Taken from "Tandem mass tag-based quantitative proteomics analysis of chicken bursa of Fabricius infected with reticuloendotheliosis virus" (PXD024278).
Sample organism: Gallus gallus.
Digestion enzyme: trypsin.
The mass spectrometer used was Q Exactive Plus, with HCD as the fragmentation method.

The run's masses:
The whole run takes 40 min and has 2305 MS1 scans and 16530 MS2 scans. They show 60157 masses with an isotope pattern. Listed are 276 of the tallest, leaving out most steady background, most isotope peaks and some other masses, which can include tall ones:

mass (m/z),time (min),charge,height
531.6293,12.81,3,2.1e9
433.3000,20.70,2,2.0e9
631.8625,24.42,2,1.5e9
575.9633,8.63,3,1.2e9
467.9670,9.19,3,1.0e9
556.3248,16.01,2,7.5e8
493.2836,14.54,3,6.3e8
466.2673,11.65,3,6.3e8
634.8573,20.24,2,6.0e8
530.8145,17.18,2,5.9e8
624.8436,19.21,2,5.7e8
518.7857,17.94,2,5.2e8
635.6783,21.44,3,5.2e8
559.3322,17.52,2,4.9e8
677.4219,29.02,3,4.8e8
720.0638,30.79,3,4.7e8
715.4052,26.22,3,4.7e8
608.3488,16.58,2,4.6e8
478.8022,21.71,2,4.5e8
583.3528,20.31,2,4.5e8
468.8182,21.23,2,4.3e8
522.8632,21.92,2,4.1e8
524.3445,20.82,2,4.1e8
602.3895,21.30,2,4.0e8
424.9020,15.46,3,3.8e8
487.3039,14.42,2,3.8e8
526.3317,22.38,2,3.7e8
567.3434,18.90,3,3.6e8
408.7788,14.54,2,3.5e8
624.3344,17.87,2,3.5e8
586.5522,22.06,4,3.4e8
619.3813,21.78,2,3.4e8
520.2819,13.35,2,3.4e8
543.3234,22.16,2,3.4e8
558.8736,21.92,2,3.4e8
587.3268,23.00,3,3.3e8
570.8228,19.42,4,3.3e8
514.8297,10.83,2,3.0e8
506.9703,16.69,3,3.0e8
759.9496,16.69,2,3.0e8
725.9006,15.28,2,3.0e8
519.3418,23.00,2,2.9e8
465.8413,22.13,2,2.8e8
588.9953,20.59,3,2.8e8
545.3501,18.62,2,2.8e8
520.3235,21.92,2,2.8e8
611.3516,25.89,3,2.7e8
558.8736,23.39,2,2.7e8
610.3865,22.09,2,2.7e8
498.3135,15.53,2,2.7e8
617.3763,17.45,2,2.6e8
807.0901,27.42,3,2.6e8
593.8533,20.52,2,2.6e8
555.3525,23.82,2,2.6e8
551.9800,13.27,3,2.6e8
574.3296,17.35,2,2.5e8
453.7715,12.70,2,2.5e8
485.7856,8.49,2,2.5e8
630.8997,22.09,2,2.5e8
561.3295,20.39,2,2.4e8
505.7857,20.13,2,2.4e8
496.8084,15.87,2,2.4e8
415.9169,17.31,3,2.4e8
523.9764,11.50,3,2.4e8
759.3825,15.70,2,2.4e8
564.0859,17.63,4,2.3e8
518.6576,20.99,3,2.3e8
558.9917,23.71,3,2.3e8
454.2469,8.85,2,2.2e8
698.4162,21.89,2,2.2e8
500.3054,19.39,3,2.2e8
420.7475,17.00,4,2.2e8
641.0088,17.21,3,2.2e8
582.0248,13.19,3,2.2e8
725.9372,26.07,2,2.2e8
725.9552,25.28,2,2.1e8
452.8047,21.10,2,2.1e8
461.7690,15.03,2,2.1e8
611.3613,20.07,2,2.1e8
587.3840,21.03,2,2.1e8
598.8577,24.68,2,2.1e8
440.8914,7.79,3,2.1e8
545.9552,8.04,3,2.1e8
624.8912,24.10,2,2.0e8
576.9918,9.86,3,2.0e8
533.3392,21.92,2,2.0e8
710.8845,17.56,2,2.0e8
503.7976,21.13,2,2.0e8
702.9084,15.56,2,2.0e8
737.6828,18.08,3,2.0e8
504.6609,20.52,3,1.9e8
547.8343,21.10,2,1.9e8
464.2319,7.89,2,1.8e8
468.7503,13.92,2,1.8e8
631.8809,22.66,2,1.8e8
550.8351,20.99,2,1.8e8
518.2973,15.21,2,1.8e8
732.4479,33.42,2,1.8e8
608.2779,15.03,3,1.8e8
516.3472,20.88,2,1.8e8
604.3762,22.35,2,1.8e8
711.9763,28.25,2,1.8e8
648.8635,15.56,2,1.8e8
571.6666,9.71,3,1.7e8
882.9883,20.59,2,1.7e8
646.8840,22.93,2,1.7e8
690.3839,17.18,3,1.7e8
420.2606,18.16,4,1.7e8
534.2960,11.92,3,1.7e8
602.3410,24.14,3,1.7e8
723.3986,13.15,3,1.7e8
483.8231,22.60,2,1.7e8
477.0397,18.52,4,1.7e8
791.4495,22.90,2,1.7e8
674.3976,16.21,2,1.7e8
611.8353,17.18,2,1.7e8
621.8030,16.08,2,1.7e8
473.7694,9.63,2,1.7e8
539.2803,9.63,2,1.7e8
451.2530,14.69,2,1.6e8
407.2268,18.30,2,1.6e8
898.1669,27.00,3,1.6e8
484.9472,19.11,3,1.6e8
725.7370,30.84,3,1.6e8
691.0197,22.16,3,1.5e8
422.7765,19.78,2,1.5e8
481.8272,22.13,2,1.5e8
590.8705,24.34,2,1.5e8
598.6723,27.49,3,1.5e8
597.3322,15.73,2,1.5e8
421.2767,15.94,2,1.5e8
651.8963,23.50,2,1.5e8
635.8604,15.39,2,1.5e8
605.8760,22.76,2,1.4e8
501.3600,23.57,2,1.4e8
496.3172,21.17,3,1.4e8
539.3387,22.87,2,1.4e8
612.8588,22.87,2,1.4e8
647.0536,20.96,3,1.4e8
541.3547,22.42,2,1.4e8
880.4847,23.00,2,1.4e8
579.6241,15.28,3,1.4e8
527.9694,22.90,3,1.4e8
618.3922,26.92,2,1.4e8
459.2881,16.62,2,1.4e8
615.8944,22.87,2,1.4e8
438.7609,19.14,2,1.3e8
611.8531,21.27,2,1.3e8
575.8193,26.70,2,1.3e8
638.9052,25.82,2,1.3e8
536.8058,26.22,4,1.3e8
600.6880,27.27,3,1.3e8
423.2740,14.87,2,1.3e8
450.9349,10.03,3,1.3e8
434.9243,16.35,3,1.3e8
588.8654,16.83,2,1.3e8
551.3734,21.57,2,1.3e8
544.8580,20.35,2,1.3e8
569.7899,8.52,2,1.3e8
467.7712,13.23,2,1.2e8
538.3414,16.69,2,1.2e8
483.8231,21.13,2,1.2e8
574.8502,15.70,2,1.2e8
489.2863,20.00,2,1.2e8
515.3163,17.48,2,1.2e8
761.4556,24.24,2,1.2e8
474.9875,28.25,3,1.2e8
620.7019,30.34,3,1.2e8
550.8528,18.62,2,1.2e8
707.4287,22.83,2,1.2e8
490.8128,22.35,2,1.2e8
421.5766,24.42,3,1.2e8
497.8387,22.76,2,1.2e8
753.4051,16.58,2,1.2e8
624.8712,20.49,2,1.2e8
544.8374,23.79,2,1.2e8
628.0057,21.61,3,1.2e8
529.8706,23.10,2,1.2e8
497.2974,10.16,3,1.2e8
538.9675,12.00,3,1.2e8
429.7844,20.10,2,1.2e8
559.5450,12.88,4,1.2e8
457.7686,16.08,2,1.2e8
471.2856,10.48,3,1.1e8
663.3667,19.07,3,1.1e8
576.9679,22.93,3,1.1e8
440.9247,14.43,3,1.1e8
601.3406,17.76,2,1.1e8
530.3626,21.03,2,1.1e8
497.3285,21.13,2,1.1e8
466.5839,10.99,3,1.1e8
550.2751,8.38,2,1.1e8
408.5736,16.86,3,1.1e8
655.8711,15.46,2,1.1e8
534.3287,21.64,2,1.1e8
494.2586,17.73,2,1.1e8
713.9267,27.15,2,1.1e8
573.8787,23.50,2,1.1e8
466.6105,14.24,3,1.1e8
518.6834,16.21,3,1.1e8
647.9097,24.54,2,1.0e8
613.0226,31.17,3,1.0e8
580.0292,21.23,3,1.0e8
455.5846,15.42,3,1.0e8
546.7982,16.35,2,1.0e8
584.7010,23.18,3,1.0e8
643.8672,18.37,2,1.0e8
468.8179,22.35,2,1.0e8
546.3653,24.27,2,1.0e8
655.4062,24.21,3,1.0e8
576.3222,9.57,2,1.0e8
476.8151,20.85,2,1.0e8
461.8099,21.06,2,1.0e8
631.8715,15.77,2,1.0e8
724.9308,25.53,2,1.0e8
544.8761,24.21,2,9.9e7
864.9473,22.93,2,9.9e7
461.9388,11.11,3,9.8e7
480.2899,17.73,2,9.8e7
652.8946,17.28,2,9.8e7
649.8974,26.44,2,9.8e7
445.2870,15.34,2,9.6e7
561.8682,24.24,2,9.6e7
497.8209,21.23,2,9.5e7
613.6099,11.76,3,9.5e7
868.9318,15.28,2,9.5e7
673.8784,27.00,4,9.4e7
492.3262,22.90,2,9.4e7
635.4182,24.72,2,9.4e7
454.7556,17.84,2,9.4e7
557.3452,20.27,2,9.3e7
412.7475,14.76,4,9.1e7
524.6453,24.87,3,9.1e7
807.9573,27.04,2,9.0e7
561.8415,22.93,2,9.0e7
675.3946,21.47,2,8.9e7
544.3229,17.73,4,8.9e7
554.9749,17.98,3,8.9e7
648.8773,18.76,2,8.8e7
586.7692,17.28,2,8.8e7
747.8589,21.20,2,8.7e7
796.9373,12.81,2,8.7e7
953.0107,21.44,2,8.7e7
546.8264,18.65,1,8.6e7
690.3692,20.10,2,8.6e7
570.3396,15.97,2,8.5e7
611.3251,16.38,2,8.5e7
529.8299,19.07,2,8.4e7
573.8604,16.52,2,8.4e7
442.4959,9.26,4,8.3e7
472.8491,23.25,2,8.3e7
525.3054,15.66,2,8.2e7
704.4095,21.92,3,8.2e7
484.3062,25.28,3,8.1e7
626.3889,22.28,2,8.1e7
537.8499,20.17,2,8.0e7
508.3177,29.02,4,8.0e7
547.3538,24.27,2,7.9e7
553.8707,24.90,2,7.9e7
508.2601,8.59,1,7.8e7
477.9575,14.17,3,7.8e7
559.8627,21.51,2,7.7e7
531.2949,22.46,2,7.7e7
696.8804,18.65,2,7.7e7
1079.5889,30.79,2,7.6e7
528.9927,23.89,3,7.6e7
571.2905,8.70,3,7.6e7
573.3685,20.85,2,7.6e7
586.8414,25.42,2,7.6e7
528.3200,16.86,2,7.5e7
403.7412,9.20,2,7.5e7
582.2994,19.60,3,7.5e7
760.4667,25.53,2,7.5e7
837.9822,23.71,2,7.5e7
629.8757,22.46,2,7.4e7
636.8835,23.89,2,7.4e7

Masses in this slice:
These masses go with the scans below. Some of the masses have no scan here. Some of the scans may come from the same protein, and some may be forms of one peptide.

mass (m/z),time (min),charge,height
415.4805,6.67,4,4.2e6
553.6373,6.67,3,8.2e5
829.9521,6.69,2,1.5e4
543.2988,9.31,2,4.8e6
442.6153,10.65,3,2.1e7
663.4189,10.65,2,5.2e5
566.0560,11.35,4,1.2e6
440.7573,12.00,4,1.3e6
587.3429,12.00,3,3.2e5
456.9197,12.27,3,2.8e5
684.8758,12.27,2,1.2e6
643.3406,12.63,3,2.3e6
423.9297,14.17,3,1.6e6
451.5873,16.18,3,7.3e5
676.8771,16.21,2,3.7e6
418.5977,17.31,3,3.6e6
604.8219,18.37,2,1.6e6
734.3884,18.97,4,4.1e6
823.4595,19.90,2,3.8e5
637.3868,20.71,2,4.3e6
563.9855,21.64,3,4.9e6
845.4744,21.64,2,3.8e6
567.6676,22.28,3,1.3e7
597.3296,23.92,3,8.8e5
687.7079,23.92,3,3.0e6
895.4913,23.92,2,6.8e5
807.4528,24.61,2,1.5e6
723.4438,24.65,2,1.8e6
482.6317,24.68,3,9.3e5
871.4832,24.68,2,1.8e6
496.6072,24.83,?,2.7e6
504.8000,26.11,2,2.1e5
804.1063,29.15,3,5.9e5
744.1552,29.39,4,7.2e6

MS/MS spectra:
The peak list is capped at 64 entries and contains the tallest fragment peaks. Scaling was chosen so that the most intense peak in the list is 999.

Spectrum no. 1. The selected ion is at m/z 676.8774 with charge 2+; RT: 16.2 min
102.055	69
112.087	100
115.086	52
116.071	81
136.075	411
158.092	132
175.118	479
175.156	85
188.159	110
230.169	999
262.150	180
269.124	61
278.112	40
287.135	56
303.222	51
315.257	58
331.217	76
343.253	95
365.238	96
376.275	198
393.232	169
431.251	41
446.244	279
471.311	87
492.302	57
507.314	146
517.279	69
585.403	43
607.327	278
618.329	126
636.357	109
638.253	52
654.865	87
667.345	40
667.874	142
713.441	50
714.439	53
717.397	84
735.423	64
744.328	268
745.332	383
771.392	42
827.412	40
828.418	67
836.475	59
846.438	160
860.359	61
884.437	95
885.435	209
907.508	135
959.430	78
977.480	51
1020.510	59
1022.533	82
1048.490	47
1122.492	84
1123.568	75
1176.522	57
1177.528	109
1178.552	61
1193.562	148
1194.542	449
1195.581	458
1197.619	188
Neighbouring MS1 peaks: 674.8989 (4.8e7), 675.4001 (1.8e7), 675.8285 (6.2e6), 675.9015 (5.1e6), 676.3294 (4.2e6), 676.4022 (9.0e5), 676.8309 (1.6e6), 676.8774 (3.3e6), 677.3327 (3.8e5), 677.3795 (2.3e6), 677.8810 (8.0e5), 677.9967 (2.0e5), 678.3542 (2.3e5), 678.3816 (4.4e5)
Identified fragments: {"whole tag": 230.17, "b2": 446.24, "y1": 376.28, "b6": 846.44, "y2": 507.31, "p-18^2": 667.87, "y6": 907.51, "b4": 618.33, "y3": 636.36, "b5": 717.40, "y7": 1022.53, "b1": 331.22, "imm. E": 102.06, "b3": 517.28, "b6-18": 828.42, "y4": 735.42, "y5": 836.48, "b7": 977.48, "a1": 303.22}
Assignment: [+229.1629]-TDATVEMK[+229.1629]
Match confidence: 99%
Apparently also in the isolation window: [+229.1629]-YVDYGGYER, 2+, precursor 675.83. Ions: y1 175.12, b2 492.30, b3 607.33, y6 744.33, b5 827.41, b6 884.44

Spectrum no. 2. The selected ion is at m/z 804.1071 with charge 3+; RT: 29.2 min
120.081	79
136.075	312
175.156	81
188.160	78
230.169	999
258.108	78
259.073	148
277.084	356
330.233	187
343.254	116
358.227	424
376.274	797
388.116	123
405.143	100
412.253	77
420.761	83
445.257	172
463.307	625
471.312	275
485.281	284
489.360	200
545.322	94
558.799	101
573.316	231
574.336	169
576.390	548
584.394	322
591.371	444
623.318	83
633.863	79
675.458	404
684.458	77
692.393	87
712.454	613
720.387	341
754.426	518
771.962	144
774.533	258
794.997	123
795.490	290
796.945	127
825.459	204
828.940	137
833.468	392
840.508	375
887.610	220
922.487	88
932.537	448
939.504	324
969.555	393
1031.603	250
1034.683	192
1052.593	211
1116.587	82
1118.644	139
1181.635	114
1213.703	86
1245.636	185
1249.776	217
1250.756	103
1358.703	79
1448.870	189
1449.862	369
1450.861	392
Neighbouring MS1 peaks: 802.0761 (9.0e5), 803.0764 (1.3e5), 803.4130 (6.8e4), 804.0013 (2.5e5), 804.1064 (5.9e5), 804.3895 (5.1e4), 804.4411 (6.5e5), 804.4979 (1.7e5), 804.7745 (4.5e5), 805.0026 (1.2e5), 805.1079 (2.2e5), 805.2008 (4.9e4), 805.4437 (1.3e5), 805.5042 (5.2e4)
Identified fragments: {"whole tag": 230.17, "y1": 376.27, "y2": 463.31, "b4": 712.45, "y4": 754.43, "y3": 591.37, "b6": 969.56, "b5": 840.51, "y6": 939.50, "b3": 584.39, "imm. Y": 136.08, "b2": 471.31, "y7": 1052.59, "y5": 825.46, "b8": 1245.64, "y3-17": 574.34, "b1": 343.25, "b8-64": 1181.64, "internal QEM[+15.9949]": 405.14, "y6-17": 922.49, "b7": 1116.59, "b9": 1358.70, "internal LLNA": 412.25, "a4": 684.46}
Assignment: [+229.1629]-LQLQQEM[+15.9949]ELLNAYQSK[+229.1629]
Match confidence: 99%
Apparently also in the isolation window: [+229.1629]-QSQFLVVSLK[+229.1629], 2+, precursor 804.00. Ions: b2 445.26, y2 489.36, b3 573.32, y3 576.39, y4 675.46, b4 720.39, b5 833.47, y6 887.61, b6 932.54, b7 1031.60, y7 1034.68, b8 1118.64

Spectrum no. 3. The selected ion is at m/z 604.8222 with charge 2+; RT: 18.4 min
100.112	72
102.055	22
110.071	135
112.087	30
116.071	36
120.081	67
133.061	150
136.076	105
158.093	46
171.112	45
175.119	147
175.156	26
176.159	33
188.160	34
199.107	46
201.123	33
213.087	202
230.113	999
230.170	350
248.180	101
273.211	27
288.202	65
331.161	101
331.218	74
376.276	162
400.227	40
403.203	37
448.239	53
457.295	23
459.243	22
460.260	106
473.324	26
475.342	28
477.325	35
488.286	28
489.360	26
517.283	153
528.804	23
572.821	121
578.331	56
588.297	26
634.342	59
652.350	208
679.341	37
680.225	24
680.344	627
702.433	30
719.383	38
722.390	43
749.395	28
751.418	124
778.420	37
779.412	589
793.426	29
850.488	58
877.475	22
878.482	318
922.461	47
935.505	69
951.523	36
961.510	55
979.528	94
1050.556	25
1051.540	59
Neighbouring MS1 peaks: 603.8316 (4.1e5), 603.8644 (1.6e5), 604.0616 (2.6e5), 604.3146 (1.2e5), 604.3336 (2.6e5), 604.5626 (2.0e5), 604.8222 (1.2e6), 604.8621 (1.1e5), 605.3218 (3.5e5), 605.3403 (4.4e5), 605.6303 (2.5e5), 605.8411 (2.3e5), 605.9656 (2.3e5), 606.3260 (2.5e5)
Identified fragments: {"y2": 230.11, "b4": 680.34, "b5": 779.41, "whole tag": 230.17, "b6": 878.48, "a4": 652.35, "y2-17": 213.09, "b3": 517.28, "y1": 133.06, "a5": 751.42, "b2": 460.26, "imm. Y": 136.08, "y3": 331.16, "b7": 979.53, "b1": 331.22, "a6": 850.49, "b7-18": 961.51, "internal TP": 199.11, "internal TP-28": 171.11, "internal VT": 201.12, "imm. E": 102.06}
Assignment: [+229.1629]-TEGYVVTPN
Match confidence: 99%

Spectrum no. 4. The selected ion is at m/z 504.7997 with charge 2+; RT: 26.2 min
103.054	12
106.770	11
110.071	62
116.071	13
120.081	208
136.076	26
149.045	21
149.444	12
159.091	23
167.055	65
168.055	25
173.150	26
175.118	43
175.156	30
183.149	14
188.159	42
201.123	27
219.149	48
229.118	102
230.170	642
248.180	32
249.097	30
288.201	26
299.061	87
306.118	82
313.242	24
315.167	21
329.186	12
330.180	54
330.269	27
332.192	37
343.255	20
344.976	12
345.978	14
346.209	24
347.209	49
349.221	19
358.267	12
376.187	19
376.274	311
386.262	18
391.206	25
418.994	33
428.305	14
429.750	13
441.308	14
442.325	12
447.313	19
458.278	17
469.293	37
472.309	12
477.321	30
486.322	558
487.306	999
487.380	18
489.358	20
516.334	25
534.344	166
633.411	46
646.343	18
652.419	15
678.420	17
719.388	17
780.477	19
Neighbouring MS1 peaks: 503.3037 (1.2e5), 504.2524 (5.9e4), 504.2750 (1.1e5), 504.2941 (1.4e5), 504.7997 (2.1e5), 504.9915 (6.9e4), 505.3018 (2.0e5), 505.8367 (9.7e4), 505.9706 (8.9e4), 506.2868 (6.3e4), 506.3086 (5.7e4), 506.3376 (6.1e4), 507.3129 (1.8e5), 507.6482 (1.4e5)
Identified fragments: no ion series assigned
Assignment: none found

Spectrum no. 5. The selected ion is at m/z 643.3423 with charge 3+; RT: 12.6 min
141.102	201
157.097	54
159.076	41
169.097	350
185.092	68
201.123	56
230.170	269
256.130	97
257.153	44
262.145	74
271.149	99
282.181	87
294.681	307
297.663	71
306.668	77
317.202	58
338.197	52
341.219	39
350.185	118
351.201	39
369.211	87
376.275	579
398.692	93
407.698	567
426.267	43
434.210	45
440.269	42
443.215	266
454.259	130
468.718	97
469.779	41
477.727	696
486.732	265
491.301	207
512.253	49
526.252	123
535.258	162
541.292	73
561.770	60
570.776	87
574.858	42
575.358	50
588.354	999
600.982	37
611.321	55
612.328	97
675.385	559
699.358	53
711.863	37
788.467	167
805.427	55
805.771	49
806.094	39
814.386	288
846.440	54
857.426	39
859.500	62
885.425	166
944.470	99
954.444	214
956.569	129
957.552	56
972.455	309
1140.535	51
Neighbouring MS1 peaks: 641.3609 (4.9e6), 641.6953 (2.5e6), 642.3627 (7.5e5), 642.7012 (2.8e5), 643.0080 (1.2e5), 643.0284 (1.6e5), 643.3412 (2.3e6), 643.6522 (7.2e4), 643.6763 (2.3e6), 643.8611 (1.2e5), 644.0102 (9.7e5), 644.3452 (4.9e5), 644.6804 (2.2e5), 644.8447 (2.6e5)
Identified fragments: {"y3": 588.35, "b8-18^2": 477.73, "y1": 376.28, "b6^2": 407.70, "y4": 675.39, "internal PA": 169.10, "b8": 972.46, "y3^2": 294.68, "b6": 814.39, "whole tag": 230.17, "b7^2": 443.22, "b8^2": 486.73, "b8-18": 954.44, "y2": 491.30, "internal PA-28": 141.10, "y5": 788.47, "b7": 885.43, "b9^2": 535.26, "b2": 454.26, "b9-18^2": 526.25, "b5^2": 350.19, "b3^2": 271.15, "internal ASP": 256.13, "b4": 612.33, "b6-18^2": 398.69, "b10^2": 570.78, "internal SPAL": 369.21, "internal PAL": 282.18, "b4^2": 306.67, "b3-18^2": 262.15, "b3": 541.29, "b4-18^2": 297.66, "internal SP": 185.09, "y6": 859.50, "b10-18^2": 561.77, "b1": 317.20, "internal LS": 201.12, "internal SP-28": 157.10, "b5": 699.36, "y4^2": 338.20, "b10": 1140.54, "b7-18^2": 434.21, "a2": 426.27, "y7-18^2": 469.78, "internal SA": 159.08, "a7": 857.43}
Assignment: [+229.1629]-SHSASDASPALSPDK[+229.1629]
Match confidence: 99%

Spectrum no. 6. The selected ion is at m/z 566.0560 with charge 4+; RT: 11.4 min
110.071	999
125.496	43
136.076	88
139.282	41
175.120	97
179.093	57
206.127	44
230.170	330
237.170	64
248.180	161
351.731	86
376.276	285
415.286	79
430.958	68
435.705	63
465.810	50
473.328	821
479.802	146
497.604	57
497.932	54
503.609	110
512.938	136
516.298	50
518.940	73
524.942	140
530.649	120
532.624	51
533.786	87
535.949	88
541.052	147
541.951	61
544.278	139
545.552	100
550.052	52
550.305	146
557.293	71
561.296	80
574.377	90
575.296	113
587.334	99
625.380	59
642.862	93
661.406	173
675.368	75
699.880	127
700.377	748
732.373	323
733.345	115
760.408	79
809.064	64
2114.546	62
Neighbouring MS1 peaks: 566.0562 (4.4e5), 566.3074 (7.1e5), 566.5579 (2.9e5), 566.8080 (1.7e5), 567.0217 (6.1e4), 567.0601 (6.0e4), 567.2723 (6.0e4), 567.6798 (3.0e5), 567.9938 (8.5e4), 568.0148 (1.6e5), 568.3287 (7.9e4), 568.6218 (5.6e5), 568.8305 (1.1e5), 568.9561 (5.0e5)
Identified fragments: {"imm. H": 110.07, "y2": 473.33, "whole tag": 230.17, "b8^2": 732.37, "y1": 376.28, "y4": 661.41, "b4^2": 479.80, "y3": 574.38, "b3^2": 415.29, "y2^2": 237.17}
Assignment: [+229.1629]-IK[+229.1629]EEM[+15.9949]NEDHSTPK[+229.1629]
Match confidence: 99%

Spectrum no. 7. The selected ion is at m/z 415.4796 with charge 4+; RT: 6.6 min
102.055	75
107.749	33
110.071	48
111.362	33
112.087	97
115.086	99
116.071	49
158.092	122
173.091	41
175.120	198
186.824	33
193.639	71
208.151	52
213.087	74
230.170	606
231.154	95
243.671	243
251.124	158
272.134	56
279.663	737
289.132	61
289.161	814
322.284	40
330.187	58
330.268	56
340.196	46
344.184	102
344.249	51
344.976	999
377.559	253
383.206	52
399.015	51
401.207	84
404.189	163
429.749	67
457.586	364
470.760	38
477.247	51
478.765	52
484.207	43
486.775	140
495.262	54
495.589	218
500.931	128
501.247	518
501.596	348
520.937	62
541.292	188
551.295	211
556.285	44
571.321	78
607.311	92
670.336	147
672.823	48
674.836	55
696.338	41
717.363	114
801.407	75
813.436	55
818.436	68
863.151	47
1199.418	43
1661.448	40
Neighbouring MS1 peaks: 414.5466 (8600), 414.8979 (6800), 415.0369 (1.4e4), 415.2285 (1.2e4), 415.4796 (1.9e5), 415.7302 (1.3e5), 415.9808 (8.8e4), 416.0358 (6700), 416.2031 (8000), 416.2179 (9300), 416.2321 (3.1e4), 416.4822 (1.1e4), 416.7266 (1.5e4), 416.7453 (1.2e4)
Identified fragments: {"y3": 289.16, "b3^2": 279.66, "whole tag": 230.17, "y5": 501.25, "b8^3": 457.59, "y8^2": 551.30, "y1": 175.12, "b3-17": 541.29, "y4": 404.19, "y5^2": 251.12, "b4-17": 670.34, "y7^2": 486.78, "y1-17": 158.09, "b4^2": 344.18, "imm. R-17": 112.09, "b5^2": 401.21, "b6-17^2": 571.32, "imm. E": 102.06, "b5": 801.41, "internal PD": 213.09, "b1^2": 193.64, "y6^2": 429.75, "y3-17": 272.13}
Assignment: [+229.1629]-RGDENK[+229.1629]PDGGR
Match confidence: 99%

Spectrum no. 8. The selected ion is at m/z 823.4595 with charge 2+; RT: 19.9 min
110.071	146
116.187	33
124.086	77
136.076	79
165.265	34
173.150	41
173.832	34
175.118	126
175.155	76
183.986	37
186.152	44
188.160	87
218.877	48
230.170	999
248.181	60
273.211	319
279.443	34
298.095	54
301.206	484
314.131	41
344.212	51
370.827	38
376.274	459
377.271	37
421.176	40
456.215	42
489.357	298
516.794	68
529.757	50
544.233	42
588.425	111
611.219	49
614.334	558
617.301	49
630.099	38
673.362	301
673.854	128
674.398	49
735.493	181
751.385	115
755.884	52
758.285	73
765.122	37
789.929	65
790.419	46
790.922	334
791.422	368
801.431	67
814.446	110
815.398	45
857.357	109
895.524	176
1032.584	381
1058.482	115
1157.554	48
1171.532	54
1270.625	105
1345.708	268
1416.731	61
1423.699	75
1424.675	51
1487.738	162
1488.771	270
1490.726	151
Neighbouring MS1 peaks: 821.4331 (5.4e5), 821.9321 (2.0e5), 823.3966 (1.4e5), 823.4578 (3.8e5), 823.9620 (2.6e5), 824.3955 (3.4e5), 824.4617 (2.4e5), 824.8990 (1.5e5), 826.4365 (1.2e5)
Identified fragments: {"whole tag": 230.17, "b4": 614.33, "b1": 301.21, "y1": 376.27, "y6": 1032.58, "a1": 273.21, "y9^2": 673.36, "y2": 489.36, "y9": 1345.71, "y4": 735.49, "y5": 895.52, "imm. H": 110.07, "b5": 751.39, "b7": 1058.48, "y3": 588.43, "p-18^2": 814.45, "b9": 1270.63, "internal PTDHC[+57.0215]F": 758.29, "y6^2": 516.79, "internal HC[+57.0215]": 298.10, "internal PTDHC[+57.0215]": 611.22, "b8": 1157.55, "b6^2": 456.22, "internal HC[+57.0215]FV": 544.23, "internal PTD": 314.13}
Assignment: [+229.1629]-APTDHC[+57.0215]FVLK[+229.1629]
Match confidence: 99%

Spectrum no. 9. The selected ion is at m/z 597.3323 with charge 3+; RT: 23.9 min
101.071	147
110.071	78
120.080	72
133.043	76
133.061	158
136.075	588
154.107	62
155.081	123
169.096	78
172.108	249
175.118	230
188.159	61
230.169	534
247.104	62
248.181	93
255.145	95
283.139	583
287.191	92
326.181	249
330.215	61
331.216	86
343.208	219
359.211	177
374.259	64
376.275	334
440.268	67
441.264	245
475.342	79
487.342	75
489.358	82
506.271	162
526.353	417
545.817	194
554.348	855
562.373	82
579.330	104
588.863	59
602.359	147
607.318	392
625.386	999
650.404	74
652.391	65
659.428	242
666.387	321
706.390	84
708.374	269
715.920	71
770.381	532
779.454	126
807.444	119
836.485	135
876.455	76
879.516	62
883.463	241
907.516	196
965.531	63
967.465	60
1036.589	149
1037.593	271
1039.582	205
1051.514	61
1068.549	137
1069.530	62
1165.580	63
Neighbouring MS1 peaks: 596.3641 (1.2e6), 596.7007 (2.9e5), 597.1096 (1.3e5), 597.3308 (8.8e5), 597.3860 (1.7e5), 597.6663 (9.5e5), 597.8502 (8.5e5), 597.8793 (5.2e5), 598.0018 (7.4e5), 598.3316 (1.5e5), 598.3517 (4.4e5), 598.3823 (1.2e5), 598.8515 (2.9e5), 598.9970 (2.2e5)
Identified fragments: {"b5": 625.39, "b4": 554.35, "imm. Y": 136.08, "internal PGQ": 283.14, "whole tag": 230.17, "y6": 770.38, "a4": 526.35, "y5": 607.32, "y3^2": 172.11, "y3-17": 326.18, "b3": 441.26, "y7": 883.46, "y1": 175.12, "y3": 343.21, "b8": 907.52, "y4": 506.27, "imm. Q": 101.07, "y9": 1068.55, "b7": 779.45, "internal PG": 155.08, "b1": 287.19, "internal AP": 169.10, "y9-17": 1051.51}
Assignment: [+229.1629]-GPGLAPGQLYTYPAR
Match confidence: 99%

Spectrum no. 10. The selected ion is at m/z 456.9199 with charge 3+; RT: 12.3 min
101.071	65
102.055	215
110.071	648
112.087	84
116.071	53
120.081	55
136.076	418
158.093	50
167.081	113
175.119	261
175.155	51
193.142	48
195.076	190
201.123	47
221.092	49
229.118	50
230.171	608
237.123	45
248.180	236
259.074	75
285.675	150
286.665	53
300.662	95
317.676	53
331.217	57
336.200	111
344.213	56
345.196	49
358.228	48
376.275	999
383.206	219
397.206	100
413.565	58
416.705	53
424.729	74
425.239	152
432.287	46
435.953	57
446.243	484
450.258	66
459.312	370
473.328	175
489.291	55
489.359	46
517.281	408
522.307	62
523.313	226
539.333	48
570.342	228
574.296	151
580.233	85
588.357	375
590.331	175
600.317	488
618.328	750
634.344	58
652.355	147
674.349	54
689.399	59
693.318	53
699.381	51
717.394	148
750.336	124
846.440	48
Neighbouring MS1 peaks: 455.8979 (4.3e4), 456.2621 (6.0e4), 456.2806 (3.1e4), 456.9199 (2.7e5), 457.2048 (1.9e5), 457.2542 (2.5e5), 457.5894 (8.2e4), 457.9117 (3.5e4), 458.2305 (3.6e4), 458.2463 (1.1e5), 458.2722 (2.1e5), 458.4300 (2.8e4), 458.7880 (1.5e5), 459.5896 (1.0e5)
Compared with scan 1, the neutral mass is about 16.00 Da heavier. Shared peaks include scan 1's b1, b2, b3, b4, b5, b6 and y1. Shifted by that mass: that scan's y2 to 523.31, y3 to 652.36.
Identified fragments: {"y1": 376.28, "b4": 618.33, "whole tag": 230.17, "b4-18": 600.32, "b2": 446.24, "b3": 517.28, "y3-64": 588.36, "y2-64": 459.31, "y2": 523.31, "imm. E": 102.06, "a4": 590.33, "b5": 717.39, "y3": 652.36, "a5": 689.40, "y3-18": 634.34, "b1": 331.22, "a3": 489.29, "y3-18^2": 317.68, "b5-18": 699.38, "b6": 846.44}
Assignment: [+229.1629]-TDATVEM[+15.9949]K[+229.1629]
Match confidence: 99%

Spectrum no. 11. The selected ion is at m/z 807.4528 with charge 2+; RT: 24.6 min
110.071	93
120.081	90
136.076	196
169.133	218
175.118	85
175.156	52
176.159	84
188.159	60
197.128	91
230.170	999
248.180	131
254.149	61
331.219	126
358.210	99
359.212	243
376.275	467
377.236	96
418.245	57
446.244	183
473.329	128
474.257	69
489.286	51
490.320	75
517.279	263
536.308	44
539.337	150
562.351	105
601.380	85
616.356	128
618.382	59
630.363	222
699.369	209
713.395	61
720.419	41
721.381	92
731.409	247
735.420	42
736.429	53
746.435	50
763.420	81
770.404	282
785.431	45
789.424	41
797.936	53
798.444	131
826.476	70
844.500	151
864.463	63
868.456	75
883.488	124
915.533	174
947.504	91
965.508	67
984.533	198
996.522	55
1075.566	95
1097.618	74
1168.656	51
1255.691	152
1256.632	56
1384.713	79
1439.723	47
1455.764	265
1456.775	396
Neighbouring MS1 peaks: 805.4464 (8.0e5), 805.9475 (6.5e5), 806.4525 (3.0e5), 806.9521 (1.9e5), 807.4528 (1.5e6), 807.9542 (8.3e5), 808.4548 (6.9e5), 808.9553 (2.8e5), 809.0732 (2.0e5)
Identified fragments: {"whole tag": 230.17, "y1": 376.28, "y4": 770.40, "b3": 517.28, "b5": 731.41, "b1": 359.21, "b4": 630.36, "y3": 699.37, "y6": 984.53, "imm. Y": 136.08, "b2": 446.24, "b7": 915.53, "y9": 1255.69, "b6": 844.50, "y2": 539.34, "p-18^2": 798.44, "a1": 331.22, "y5": 883.49, "b8": 1075.57, "y7": 1097.62, "b6-18": 826.48, "b5-18": 713.40, "a2": 418.25, "a3": 489.29, "y8": 1168.66}
Assignment: [+229.1629]-ESALTLAC[+57.0215]YK[+229.1629]
Match confidence: 99%

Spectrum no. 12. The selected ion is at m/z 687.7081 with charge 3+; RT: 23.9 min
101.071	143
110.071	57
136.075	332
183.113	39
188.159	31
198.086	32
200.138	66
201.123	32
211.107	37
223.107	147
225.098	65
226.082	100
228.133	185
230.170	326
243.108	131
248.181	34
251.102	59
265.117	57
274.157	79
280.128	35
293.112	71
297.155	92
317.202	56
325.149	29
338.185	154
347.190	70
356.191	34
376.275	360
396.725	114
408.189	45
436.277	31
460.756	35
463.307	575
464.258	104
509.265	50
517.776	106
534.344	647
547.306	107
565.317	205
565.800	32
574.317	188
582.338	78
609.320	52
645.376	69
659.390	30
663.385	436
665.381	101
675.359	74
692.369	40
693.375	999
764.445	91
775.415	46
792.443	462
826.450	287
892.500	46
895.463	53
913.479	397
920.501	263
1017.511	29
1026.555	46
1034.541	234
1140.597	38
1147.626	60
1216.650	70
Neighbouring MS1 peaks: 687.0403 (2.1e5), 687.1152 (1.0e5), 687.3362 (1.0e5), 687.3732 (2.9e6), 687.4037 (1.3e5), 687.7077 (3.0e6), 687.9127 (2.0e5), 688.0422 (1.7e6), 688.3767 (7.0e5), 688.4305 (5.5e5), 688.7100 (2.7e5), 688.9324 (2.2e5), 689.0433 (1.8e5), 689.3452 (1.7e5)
Identified fragments: {"b4": 693.38, "y3": 534.34, "y2": 463.31, "b5": 792.44, "y4": 663.39, "y6": 913.48, "y1": 376.28, "imm. Y": 136.08, "whole tag": 230.17, "y5": 826.45, "b6": 920.50, "b7": 1034.54, "b3": 565.32, "internal QV": 228.13, "internal SY-28": 223.11, "imm. Q": 101.07, "internal QN": 243.11, "b3-18": 547.31, "a4": 665.38, "a5": 764.45, "b4-18": 675.36, "internal YE": 293.11, "b9-18": 1216.65, "y4-18": 645.38, "internal QV-28": 200.14, "b8": 1147.63, "internal SY": 251.10, "internal YE-28": 265.12, "b1": 317.20, "y6-18": 895.46, "b5-17": 775.42, "y7": 1026.56, "internal LS-18": 183.11, "y8": 1140.60, "internal QVQ": 356.19, "internal LS": 201.12, "a2": 436.28, "b7-17": 1017.51}
Assignment: [+229.1629]-SFTQVQNLSYEASK[+229.1629] via the M+1 peak
Match confidence: 99%

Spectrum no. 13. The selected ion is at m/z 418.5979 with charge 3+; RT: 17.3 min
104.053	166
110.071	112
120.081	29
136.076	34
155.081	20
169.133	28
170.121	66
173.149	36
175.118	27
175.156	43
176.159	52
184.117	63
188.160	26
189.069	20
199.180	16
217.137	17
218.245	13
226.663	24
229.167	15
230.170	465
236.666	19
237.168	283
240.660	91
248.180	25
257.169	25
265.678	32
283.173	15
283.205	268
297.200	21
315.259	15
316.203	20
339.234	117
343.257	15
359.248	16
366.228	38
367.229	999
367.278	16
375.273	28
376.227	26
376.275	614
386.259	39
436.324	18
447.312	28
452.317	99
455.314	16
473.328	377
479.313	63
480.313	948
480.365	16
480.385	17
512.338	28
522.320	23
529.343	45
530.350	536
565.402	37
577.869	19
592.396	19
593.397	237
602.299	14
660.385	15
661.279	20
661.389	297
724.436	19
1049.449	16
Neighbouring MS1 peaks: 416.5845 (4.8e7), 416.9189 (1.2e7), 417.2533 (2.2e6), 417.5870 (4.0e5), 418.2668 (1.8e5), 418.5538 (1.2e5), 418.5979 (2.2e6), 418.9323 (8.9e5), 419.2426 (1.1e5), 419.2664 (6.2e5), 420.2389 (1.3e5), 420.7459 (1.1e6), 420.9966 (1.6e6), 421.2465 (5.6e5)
Identified fragments: {"b1": 367.23, "b2": 480.31, "y1": 376.28, "y3": 530.35, "whole tag": 230.17, "y2": 473.33, "y4": 661.39, "y2^2": 237.17, "b3": 593.40, "imm. M": 104.05, "a1": 339.23, "imm. H": 110.07, "a2": 452.32, "b2^2": 240.66, "b1^2": 184.12, "a3": 565.40, "y3^2": 265.68, "y3-18": 512.34, "b3^2": 297.20, "internal MG": 189.07, "internal GP": 155.08, "b4": 724.44, "y2-18": 455.31, "y1-17": 359.25}
Assignment: [+229.1629]-HLIMGPK[+229.1629]
Match confidence: 99%

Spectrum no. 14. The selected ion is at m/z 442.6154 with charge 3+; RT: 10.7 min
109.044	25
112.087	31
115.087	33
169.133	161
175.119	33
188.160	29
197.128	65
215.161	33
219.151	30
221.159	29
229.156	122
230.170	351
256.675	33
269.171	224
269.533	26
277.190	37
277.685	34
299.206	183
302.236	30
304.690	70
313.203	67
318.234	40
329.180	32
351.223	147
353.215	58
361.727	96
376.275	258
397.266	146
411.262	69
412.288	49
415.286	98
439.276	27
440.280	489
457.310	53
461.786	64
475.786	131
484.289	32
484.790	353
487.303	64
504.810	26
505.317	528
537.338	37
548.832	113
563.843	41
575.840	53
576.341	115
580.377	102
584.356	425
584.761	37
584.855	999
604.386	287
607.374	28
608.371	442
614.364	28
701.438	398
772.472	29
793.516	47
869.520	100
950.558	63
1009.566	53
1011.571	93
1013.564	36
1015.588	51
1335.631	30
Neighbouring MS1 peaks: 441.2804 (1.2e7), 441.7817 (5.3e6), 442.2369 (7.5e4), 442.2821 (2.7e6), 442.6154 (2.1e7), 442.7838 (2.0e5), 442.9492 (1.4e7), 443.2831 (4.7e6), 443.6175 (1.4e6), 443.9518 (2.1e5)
Identified fragments: {"y2": 505.32, "b2-17": 440.28, "b4-17": 608.37, "y4": 701.44, "whole tag": 230.17, "y3": 604.39, "y1": 376.28, "b3-17^2": 269.17, "internal PV-28": 169.13, "y4^2": 351.22, "b7^2": 475.79, "b2^2": 229.16, "y6": 869.52, "b5^2": 361.73, "b4-17^2": 304.69, "b6^2": 411.26, "b4^2": 313.20, "internal PV": 197.13, "y2-18": 487.30, "b7": 950.56, "b5-17^2": 353.22, "b2": 457.31, "b3-17": 537.34, "b3^2": 277.69, "imm. R-17": 112.09, "y5": 772.47, "y7-17^2": 504.81}
Assignment: [+229.1629]-ARPAPVEK[+229.1629]
Match confidence: 99%

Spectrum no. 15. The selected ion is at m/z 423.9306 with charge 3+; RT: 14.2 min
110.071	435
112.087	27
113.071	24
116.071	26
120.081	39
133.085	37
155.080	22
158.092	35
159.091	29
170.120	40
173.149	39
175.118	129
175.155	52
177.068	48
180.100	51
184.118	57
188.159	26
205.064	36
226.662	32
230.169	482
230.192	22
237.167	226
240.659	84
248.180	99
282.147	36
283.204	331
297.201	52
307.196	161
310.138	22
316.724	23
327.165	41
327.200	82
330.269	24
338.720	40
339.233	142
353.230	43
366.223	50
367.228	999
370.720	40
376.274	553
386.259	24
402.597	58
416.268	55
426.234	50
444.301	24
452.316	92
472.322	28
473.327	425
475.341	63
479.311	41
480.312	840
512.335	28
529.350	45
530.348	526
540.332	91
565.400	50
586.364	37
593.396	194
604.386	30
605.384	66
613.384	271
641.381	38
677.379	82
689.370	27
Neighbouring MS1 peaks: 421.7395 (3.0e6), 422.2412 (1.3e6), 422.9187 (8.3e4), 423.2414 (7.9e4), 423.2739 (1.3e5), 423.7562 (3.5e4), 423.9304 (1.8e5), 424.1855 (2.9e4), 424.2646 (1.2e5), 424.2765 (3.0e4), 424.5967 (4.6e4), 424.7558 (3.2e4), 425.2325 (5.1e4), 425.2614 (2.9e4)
Compared with scan 13, the neutral mass is about 16.00 Da heavier. Shared peaks include scan 13's b2, b2^2, b3, b3^2, y1, y2, y2^2 and y3. Moved by the same mass: that scan's y4 to 677.38.
Identified fragments: {"b1": 367.23, "b2": 480.31, "y1": 376.27, "y3": 530.35, "whole tag": 230.17, "imm. H": 110.07, "y2": 473.33, "y4-64": 613.38, "y2^2": 237.17, "b3": 593.40, "a1": 339.23, "a2": 452.32, "b2^2": 240.66, "y4": 677.38, "p-64^3": 402.60, "b1^2": 184.12, "b3^2": 297.20, "a3": 565.40, "internal M[+15.9949]G-28": 177.07, "b4^2": 370.72, "internal M[+15.9949]G": 205.06, "y3-18": 512.34, "internal GP": 155.08}
Assignment: [+229.1629]-HLIM[+15.9949]GPK[+229.1629]
Match confidence: 99%

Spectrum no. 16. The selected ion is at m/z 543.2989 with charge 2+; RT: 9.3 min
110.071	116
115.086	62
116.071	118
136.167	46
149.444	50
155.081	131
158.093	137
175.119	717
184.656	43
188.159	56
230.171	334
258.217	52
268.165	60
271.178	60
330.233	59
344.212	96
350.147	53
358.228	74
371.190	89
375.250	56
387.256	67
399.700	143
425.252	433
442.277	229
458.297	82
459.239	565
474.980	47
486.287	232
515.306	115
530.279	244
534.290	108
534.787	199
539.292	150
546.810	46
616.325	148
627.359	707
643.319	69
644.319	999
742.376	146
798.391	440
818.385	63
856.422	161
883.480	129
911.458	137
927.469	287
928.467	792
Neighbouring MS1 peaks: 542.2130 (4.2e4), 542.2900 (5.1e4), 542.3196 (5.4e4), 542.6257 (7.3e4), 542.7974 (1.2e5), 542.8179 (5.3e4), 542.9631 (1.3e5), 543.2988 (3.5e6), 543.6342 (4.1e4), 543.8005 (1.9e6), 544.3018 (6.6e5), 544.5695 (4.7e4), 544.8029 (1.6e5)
Identified fragments: {"b4": 644.32, "y1": 175.12, "y6": 627.36, "b2": 459.24, "b6": 798.39, "y4-17": 425.25, "whole tag": 230.17, "b3": 530.28, "y4": 442.28, "p-17^2": 534.79, "y5-17": 539.29, "a4": 616.33, "y7": 742.38, "y1-17": 158.09, "internal PG": 155.08, "p-18^2": 534.29, "b1": 344.21, "y2-17": 271.18, "internal PGI": 268.17}
Assignment: [+229.1629]-NDANPGIR
Match confidence: 99%

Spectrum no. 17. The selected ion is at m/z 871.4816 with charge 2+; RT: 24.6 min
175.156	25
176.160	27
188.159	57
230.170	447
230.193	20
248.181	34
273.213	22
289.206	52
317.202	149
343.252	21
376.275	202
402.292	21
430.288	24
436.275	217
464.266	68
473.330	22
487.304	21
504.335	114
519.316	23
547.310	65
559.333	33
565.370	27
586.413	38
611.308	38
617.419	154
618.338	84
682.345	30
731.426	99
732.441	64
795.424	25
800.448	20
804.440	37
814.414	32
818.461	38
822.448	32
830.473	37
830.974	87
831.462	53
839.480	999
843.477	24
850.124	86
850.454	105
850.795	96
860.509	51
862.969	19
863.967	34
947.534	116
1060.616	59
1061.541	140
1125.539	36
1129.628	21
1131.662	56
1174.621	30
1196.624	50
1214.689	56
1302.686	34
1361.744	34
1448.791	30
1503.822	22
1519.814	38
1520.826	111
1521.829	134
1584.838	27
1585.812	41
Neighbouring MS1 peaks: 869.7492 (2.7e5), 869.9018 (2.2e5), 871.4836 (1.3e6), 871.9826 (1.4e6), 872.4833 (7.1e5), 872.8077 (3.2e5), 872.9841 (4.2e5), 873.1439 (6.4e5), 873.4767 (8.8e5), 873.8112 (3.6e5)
Identified fragments: {"p-64^2": 839.48, "whole tag": 230.17, "a2": 436.28, "y1": 376.28, "y3": 617.42, "b1": 317.20, "b8-64": 1061.54, "y6": 947.53, "y2": 504.34, "b5-64": 731.43, "b2": 464.27, "b3-64": 547.31, "y4": 732.44, "y7": 1060.62, "y9-64": 1214.69, "y8": 1131.66, "a1": 289.21, "y5": 860.51, "b6-64": 818.46, "b3": 611.31, "b8": 1125.54, "b10-64": 1302.69, "b4": 682.35, "b9-64": 1174.62, "b5": 795.42, "y5-17": 843.48, "y2-17": 487.30, "p-17^2": 862.97}
Assignment: [+229.1629]-SFM[+15.9949]ALSQDIQK[+229.1629]
Match confidence: 99%

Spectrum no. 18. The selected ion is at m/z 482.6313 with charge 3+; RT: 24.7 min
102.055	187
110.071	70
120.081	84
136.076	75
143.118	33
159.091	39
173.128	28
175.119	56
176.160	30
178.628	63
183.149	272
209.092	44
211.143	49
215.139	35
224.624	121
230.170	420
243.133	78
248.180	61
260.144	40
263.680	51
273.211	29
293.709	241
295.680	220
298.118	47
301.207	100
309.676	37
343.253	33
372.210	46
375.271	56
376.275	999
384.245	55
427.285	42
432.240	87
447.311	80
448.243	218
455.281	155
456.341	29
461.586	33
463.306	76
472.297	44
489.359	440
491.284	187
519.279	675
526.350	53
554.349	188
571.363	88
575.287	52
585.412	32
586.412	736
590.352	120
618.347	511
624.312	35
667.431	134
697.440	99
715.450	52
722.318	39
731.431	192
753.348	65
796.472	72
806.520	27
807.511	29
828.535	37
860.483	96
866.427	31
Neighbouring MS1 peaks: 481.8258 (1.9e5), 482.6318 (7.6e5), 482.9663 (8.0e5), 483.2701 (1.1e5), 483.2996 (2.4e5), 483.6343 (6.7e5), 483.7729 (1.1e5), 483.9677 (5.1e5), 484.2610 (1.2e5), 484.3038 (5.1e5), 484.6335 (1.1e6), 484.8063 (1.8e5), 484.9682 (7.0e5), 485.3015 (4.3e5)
Identified fragments: {"y1": 376.28, "y3": 586.41, "b3": 519.28, "b4": 618.35, "y2": 489.36, "whole tag": 230.17, "internal PL-28": 183.15, "y3^2": 293.71, "b2": 448.24, "b5": 731.43, "b4-64": 554.35, "a3": 491.28, "imm. E": 102.06, "b3-64": 455.28, "b5-64": 667.43, "a4": 590.35, "b1": 301.21, "y4-18": 697.44, "internal LE": 243.13, "b6-64": 796.47, "b2-64": 384.25, "y4": 715.45, "internal PL": 211.14, "y5": 828.54, "internal LE-28": 215.14, "a1": 273.21}
Assignment: [+229.1629]-AM[+15.9949]AVLEPLK[+229.1629]
Match confidence: 99%

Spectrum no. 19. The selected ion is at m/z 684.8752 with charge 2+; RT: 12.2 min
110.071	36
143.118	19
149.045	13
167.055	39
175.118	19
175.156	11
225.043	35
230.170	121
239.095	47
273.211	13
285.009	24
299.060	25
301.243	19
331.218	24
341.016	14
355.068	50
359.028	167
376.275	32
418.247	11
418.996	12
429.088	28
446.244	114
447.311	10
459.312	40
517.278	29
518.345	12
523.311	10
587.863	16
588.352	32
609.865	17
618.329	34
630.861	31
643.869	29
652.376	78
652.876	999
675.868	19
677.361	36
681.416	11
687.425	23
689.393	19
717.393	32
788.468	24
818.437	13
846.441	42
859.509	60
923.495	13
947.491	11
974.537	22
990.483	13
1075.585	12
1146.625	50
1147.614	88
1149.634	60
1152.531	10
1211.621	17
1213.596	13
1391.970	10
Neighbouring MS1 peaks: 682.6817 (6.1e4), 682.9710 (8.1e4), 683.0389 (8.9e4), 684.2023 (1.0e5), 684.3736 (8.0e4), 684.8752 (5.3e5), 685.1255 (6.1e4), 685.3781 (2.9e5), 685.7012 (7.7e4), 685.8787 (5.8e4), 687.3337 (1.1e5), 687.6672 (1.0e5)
The same neutral mass as scan 10, in a different charge state and at about the same time. Recurring here: scan 10's b1, b2, b3, b4, b5, b6, y1 and y2.
Identified fragments: {"p-64^2": 652.88, "whole tag": 230.17, "b2": 446.24, "y6-64": 859.51, "b6": 846.44, "y2-64": 459.31, "b4": 618.33, "y1": 376.28, "b5": 717.39, "y3-64": 588.35, "b3": 517.28, "b1": 331.22, "y5-64": 788.47, "y4-64": 687.43, "y7-64": 974.54, "p-18^2": 675.87, "a2": 418.25, "y2": 523.31}
Assignment: [+229.1629]-TDATVEM[+15.9949]K[+229.1629]
Match confidence: 90%

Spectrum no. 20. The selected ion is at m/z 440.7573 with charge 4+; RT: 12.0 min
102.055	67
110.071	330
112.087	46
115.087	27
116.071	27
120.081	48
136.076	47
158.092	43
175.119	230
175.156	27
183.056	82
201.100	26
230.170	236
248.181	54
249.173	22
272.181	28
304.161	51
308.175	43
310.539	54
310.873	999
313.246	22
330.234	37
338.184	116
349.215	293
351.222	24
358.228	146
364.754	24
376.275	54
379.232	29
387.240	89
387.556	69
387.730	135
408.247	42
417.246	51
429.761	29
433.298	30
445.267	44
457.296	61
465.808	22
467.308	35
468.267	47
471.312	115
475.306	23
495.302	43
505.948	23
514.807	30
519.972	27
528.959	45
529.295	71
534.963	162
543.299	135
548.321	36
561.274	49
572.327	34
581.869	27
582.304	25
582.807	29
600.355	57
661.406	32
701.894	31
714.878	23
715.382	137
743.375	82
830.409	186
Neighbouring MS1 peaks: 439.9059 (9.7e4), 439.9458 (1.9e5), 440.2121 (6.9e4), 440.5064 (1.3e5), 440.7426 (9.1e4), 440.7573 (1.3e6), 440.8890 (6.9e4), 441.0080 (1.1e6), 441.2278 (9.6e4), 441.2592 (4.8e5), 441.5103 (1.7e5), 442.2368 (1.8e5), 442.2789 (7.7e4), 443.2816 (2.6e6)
Identified fragments: {"y5^3": 310.87, "y6^3": 349.22, "whole tag": 230.17, "y1": 175.12, "b5": 830.41, "b1": 358.23, "b4": 715.38, "b2": 471.31, "y7^3": 387.56, "imm. E": 102.06, "y5-17^2": 457.30, "b3": 600.36, "y3": 417.25, "y2": 304.16, "y9^3": 468.27, "imm. R-17": 112.09, "y1-17": 158.09, "a1": 330.23, "y9^2": 701.89, "y6-17^2": 514.81, "y5^2": 465.81}
Assignment: [+229.1629]-QLEDDK[+229.1629]RLER
Match confidence: 99%

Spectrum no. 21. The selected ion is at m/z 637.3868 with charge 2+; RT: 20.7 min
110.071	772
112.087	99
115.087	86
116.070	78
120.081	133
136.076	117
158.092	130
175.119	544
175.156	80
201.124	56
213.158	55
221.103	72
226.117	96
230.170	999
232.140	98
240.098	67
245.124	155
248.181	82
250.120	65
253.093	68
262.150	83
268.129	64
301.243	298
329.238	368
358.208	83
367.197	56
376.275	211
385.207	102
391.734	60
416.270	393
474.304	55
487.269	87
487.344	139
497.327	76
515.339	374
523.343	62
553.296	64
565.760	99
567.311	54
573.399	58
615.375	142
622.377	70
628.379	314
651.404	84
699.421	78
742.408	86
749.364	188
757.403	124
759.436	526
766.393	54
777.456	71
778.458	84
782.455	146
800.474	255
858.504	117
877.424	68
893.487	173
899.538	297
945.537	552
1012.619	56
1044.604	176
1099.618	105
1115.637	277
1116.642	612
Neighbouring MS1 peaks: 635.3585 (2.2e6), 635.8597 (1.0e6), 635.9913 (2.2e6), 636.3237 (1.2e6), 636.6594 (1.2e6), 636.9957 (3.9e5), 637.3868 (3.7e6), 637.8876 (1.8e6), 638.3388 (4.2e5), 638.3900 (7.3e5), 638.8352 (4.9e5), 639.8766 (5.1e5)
Identified fragments: {"whole tag": 230.17, "y9": 945.54, "y1": 175.12, "y7": 759.44, "b2": 416.27, "b3": 515.34, "b1": 329.24, "p-18^2": 628.38, "a1": 301.24, "b7": 899.54, "b6": 800.47, "y2-17": 245.12, "b6-18": 782.46, "a3": 487.34, "y1-17": 158.09, "y8": 858.50, "internal VPST": 385.21, "imm. R-17": 112.09, "y7-17": 742.41, "y2": 262.15, "y3-17": 358.21, "b5": 699.42, "b3-18": 497.33, "b8": 1012.62, "internal TV": 201.12, "y4": 474.30, "internal VI": 213.16}
Assignment: [+229.1629]-VSVPSTVISR
Match confidence: 99%

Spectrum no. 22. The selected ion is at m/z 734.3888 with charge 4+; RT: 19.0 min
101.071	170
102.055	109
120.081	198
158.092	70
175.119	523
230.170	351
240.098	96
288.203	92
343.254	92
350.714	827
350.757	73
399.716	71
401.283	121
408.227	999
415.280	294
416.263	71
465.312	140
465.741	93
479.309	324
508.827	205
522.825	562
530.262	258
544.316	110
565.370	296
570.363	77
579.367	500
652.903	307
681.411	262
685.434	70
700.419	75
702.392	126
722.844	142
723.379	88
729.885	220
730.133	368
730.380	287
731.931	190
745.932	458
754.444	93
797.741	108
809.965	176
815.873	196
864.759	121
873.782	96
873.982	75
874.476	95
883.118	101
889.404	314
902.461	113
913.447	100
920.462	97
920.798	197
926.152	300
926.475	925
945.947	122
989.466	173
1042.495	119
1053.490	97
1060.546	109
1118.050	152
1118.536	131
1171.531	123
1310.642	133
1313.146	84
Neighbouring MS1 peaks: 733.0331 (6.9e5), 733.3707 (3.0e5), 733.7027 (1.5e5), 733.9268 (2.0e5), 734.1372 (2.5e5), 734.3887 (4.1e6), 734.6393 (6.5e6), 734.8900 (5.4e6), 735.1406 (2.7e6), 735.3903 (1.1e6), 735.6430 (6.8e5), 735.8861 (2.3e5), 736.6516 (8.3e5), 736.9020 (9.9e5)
Identified fragments: {"y6^2": 408.23, "y5^2": 350.71, "b5^2": 522.83, "y1": 175.12, "b6^2": 579.37, "b9^2": 745.93, "p-17^4": 730.13, "whole tag": 230.17, "b4^2": 479.31, "y14^2": 889.40, "b7^2": 652.90, "b3^2": 415.28, "p-17^4+i": 730.38, "b8^2": 681.41, "y8^2": 530.26, "p-18^4": 729.89, "imm. F": 120.08, "b19^3": 920.80, "y13^2": 815.87, "b10^2": 809.97, "y16^2": 989.47, "imm. Q": 101.07, "b15^2": 1118.05, "y11^2": 722.84, "internal K[+229.1629]EQS": 702.39, "y9-17": 1171.53, "y15^2": 945.95, "y19^3": 864.76, "y8-17": 1042.50, "y4": 544.32, "b14^2": 1060.55, "imm. E": 102.06, "b16^3": 797.74, "b18^3": 883.12, "y7-17": 913.45, "y17^2": 1053.49, "b11^2+i": 874.48, "y7^2": 465.74, "y2": 288.20, "b1": 343.25, "b6-18^2": 570.36, "b11^2": 873.98, "y5": 700.42, "b2^2": 350.76, "y6-17^2": 399.72, "y3": 416.26, "y1-17": 158.09}
Assignment: [+229.1629]-LK[+229.1629]EQSIFGEQQEEDDRQQLR
Match confidence: 99%

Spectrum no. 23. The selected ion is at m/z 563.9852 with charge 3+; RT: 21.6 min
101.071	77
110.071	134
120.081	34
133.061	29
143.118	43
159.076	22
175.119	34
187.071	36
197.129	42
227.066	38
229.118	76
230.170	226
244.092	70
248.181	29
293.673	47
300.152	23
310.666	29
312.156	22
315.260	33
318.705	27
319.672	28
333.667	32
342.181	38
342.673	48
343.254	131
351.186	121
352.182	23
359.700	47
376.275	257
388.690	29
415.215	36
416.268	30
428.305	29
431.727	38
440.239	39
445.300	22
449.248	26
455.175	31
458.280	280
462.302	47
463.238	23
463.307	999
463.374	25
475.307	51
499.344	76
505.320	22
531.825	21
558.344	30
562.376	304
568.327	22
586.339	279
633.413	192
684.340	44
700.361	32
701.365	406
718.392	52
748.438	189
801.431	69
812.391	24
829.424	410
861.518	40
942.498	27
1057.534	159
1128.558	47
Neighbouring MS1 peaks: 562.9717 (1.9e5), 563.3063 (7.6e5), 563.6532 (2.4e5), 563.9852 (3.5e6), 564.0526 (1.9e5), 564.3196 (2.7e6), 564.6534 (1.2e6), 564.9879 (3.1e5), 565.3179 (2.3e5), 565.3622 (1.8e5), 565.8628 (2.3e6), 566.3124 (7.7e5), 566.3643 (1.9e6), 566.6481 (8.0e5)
Identified fragments: {"y2": 463.31, "b5": 829.42, "b4": 701.37, "y3": 562.38, "b2": 458.28, "b3": 586.34, "y1": 376.28, "whole tag": 230.17, "y4": 633.41, "y5": 748.44, "b7": 1057.53, "b1": 343.25, "imm. Q": 101.07, "internal LD": 229.12, "internal N[+0.9840]Q": 244.09, "a5": 801.43, "b4-17": 684.34, "y6": 861.52, "internal DA": 187.07, "a1": 315.26, "a3": 558.34, "b6": 942.50, "b5-17": 812.39, "b3-18": 568.33, "internal DA-28": 159.08, "y2-18": 445.30}
Assignment: [+229.1629]-LN[+0.9840]QDQLDAVSK[+229.1629]
Match confidence: 99%

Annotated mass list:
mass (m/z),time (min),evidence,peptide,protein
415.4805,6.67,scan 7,[+229.1629]-RGDENK[+229.1629]PDGGR,EIF4B
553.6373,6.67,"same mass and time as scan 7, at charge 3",[+229.1629]-RGDENK[+229.1629]PDGGR,EIF4B
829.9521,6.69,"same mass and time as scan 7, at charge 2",[+229.1629]-RGDENK[+229.1629]PDGGR,EIF4B
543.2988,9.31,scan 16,[+229.1629]-NDANPGIR,ANKRD28
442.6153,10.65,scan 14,[+229.1629]-ARPAPVEK[+229.1629],Glutamine--tRNA ligase (Q5F3C0)
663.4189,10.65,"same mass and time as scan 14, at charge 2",[+229.1629]-ARPAPVEK[+229.1629],Glutamine--tRNA ligase (Q5F3C0)
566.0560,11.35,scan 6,[+229.1629]-IK[+229.1629]EEM[+15.9949]NEDHSTPK[+229.1629],TAOK3
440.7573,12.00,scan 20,[+229.1629]-QLEDDK[+229.1629]RLER,EIF4B
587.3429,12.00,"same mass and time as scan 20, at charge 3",[+229.1629]-QLEDDK[+229.1629]RLER,EIF4B
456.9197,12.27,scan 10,[+229.1629]-TDATVEM[+15.9949]K[+229.1629],DBN1
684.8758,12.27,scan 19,[+229.1629]-TDATVEM[+15.9949]K[+229.1629],DBN1
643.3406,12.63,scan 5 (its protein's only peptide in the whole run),[+229.1629]-SHSASDASPALSPDK[+229.1629],LIMA1 (rests on one peptide)
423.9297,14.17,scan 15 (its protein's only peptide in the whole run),[+229.1629]-HLIM[+15.9949]GPK[+229.1629],MRPL51 (rests on one peptide)
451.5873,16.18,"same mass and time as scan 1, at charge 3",[+229.1629]-TDATVEMK[+229.1629],DBN1
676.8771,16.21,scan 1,[+229.1629]-TDATVEMK[+229.1629],DBN1
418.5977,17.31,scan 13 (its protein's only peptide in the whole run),[+229.1629]-HLIMGPK[+229.1629],MRPL51 (rests on one peptide)
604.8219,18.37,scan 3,[+229.1629]-TEGYVVTPN,Glutamine--tRNA ligase (Q5F3C0)
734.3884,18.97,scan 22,[+229.1629]-LK[+229.1629]EQSIFGEQQEEDDRQQLR,DBN1
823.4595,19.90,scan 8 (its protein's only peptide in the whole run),[+229.1629]-APTDHC[+57.0215]FVLK[+229.1629],APBB1IP (rests on one peptide)
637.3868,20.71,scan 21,[+229.1629]-VSVPSTVISR,ANKRD17
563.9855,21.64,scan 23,[+229.1629]-LN[+0.9840]QDQLDAVSK[+229.1629],CAPRIN1
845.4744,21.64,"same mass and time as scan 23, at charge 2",[+229.1629]-LN[+0.9840]QDQLDAVSK[+229.1629],CAPRIN1
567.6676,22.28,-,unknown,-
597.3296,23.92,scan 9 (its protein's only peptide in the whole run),[+229.1629]-GPGLAPGQLYTYPAR,DPF3 (rests on one peptide)
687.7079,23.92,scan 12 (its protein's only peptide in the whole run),[+229.1629]-SFTQVQNLSYEASK[+229.1629] via the M+1 peak,HAUS8 (rests on one peptide)
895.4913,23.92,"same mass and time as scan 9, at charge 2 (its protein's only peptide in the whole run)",[+229.1629]-GPGLAPGQLYTYPAR,DPF3 (rests on one peptide)
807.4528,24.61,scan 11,[+229.1629]-ESALTLAC[+57.0215]YK[+229.1629],ANKRD17
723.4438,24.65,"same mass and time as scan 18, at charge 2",[+229.1629]-AM[+15.9949]AVLEPLK[+229.1629],Glutamine--tRNA ligase (Q5F3C0)
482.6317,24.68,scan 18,[+229.1629]-AM[+15.9949]AVLEPLK[+229.1629],Glutamine--tRNA ligase (Q5F3C0)
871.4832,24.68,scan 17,[+229.1629]-SFM[+15.9949]ALSQDIQK[+229.1629],CAPRIN1
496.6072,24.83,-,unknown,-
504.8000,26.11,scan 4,unknown,-
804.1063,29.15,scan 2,[+229.1629]-LQLQQEM[+15.9949]ELLNAYQSK[+229.1629],TAOK3
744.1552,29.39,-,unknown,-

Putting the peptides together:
- Scans 1, 10, 19 and 22: 2 peptides of Drebrin (DBN1, P18302). These scans cover residues 166-173 and 251-270 of its 652 residues.
- Scans 2 and 6: 2 peptides of Serine/threonine-protein kinase TAO3 (TAOK3, Q9I9E0). These scans cover residues 563-575 and 800-815 of its 898 residues.
- Scans 3, 14 and 18: 3 peptides of Glutamine--tRNA ligase (RCJMB04_22h1, Q5F3C0). These scans cover residues 200-207, 245-253 and 573-581 of its 780 residues.
- Scans 7 and 20: 2 peptides of Eukaryotic translation initiation factor 4B (EIF4B, A0A8V0ZQ22). These scans cover residues 431-440 and 570-580 of its 638 residues.
- Scans 11 and 21: 2 peptides of Ankyrin repeat domain-containing protein 17 (ANKRD17, A0A8V0XJW5). These scans cover residues 388-397 and 1717-1726 of its 2594 residues.
- Scans 17 and 23: 2 peptides of Cell cycle associated protein 1 (CAPRIN1, Q5XNV3). These scans cover residues 81-91 and 108-118 of its 702 residues.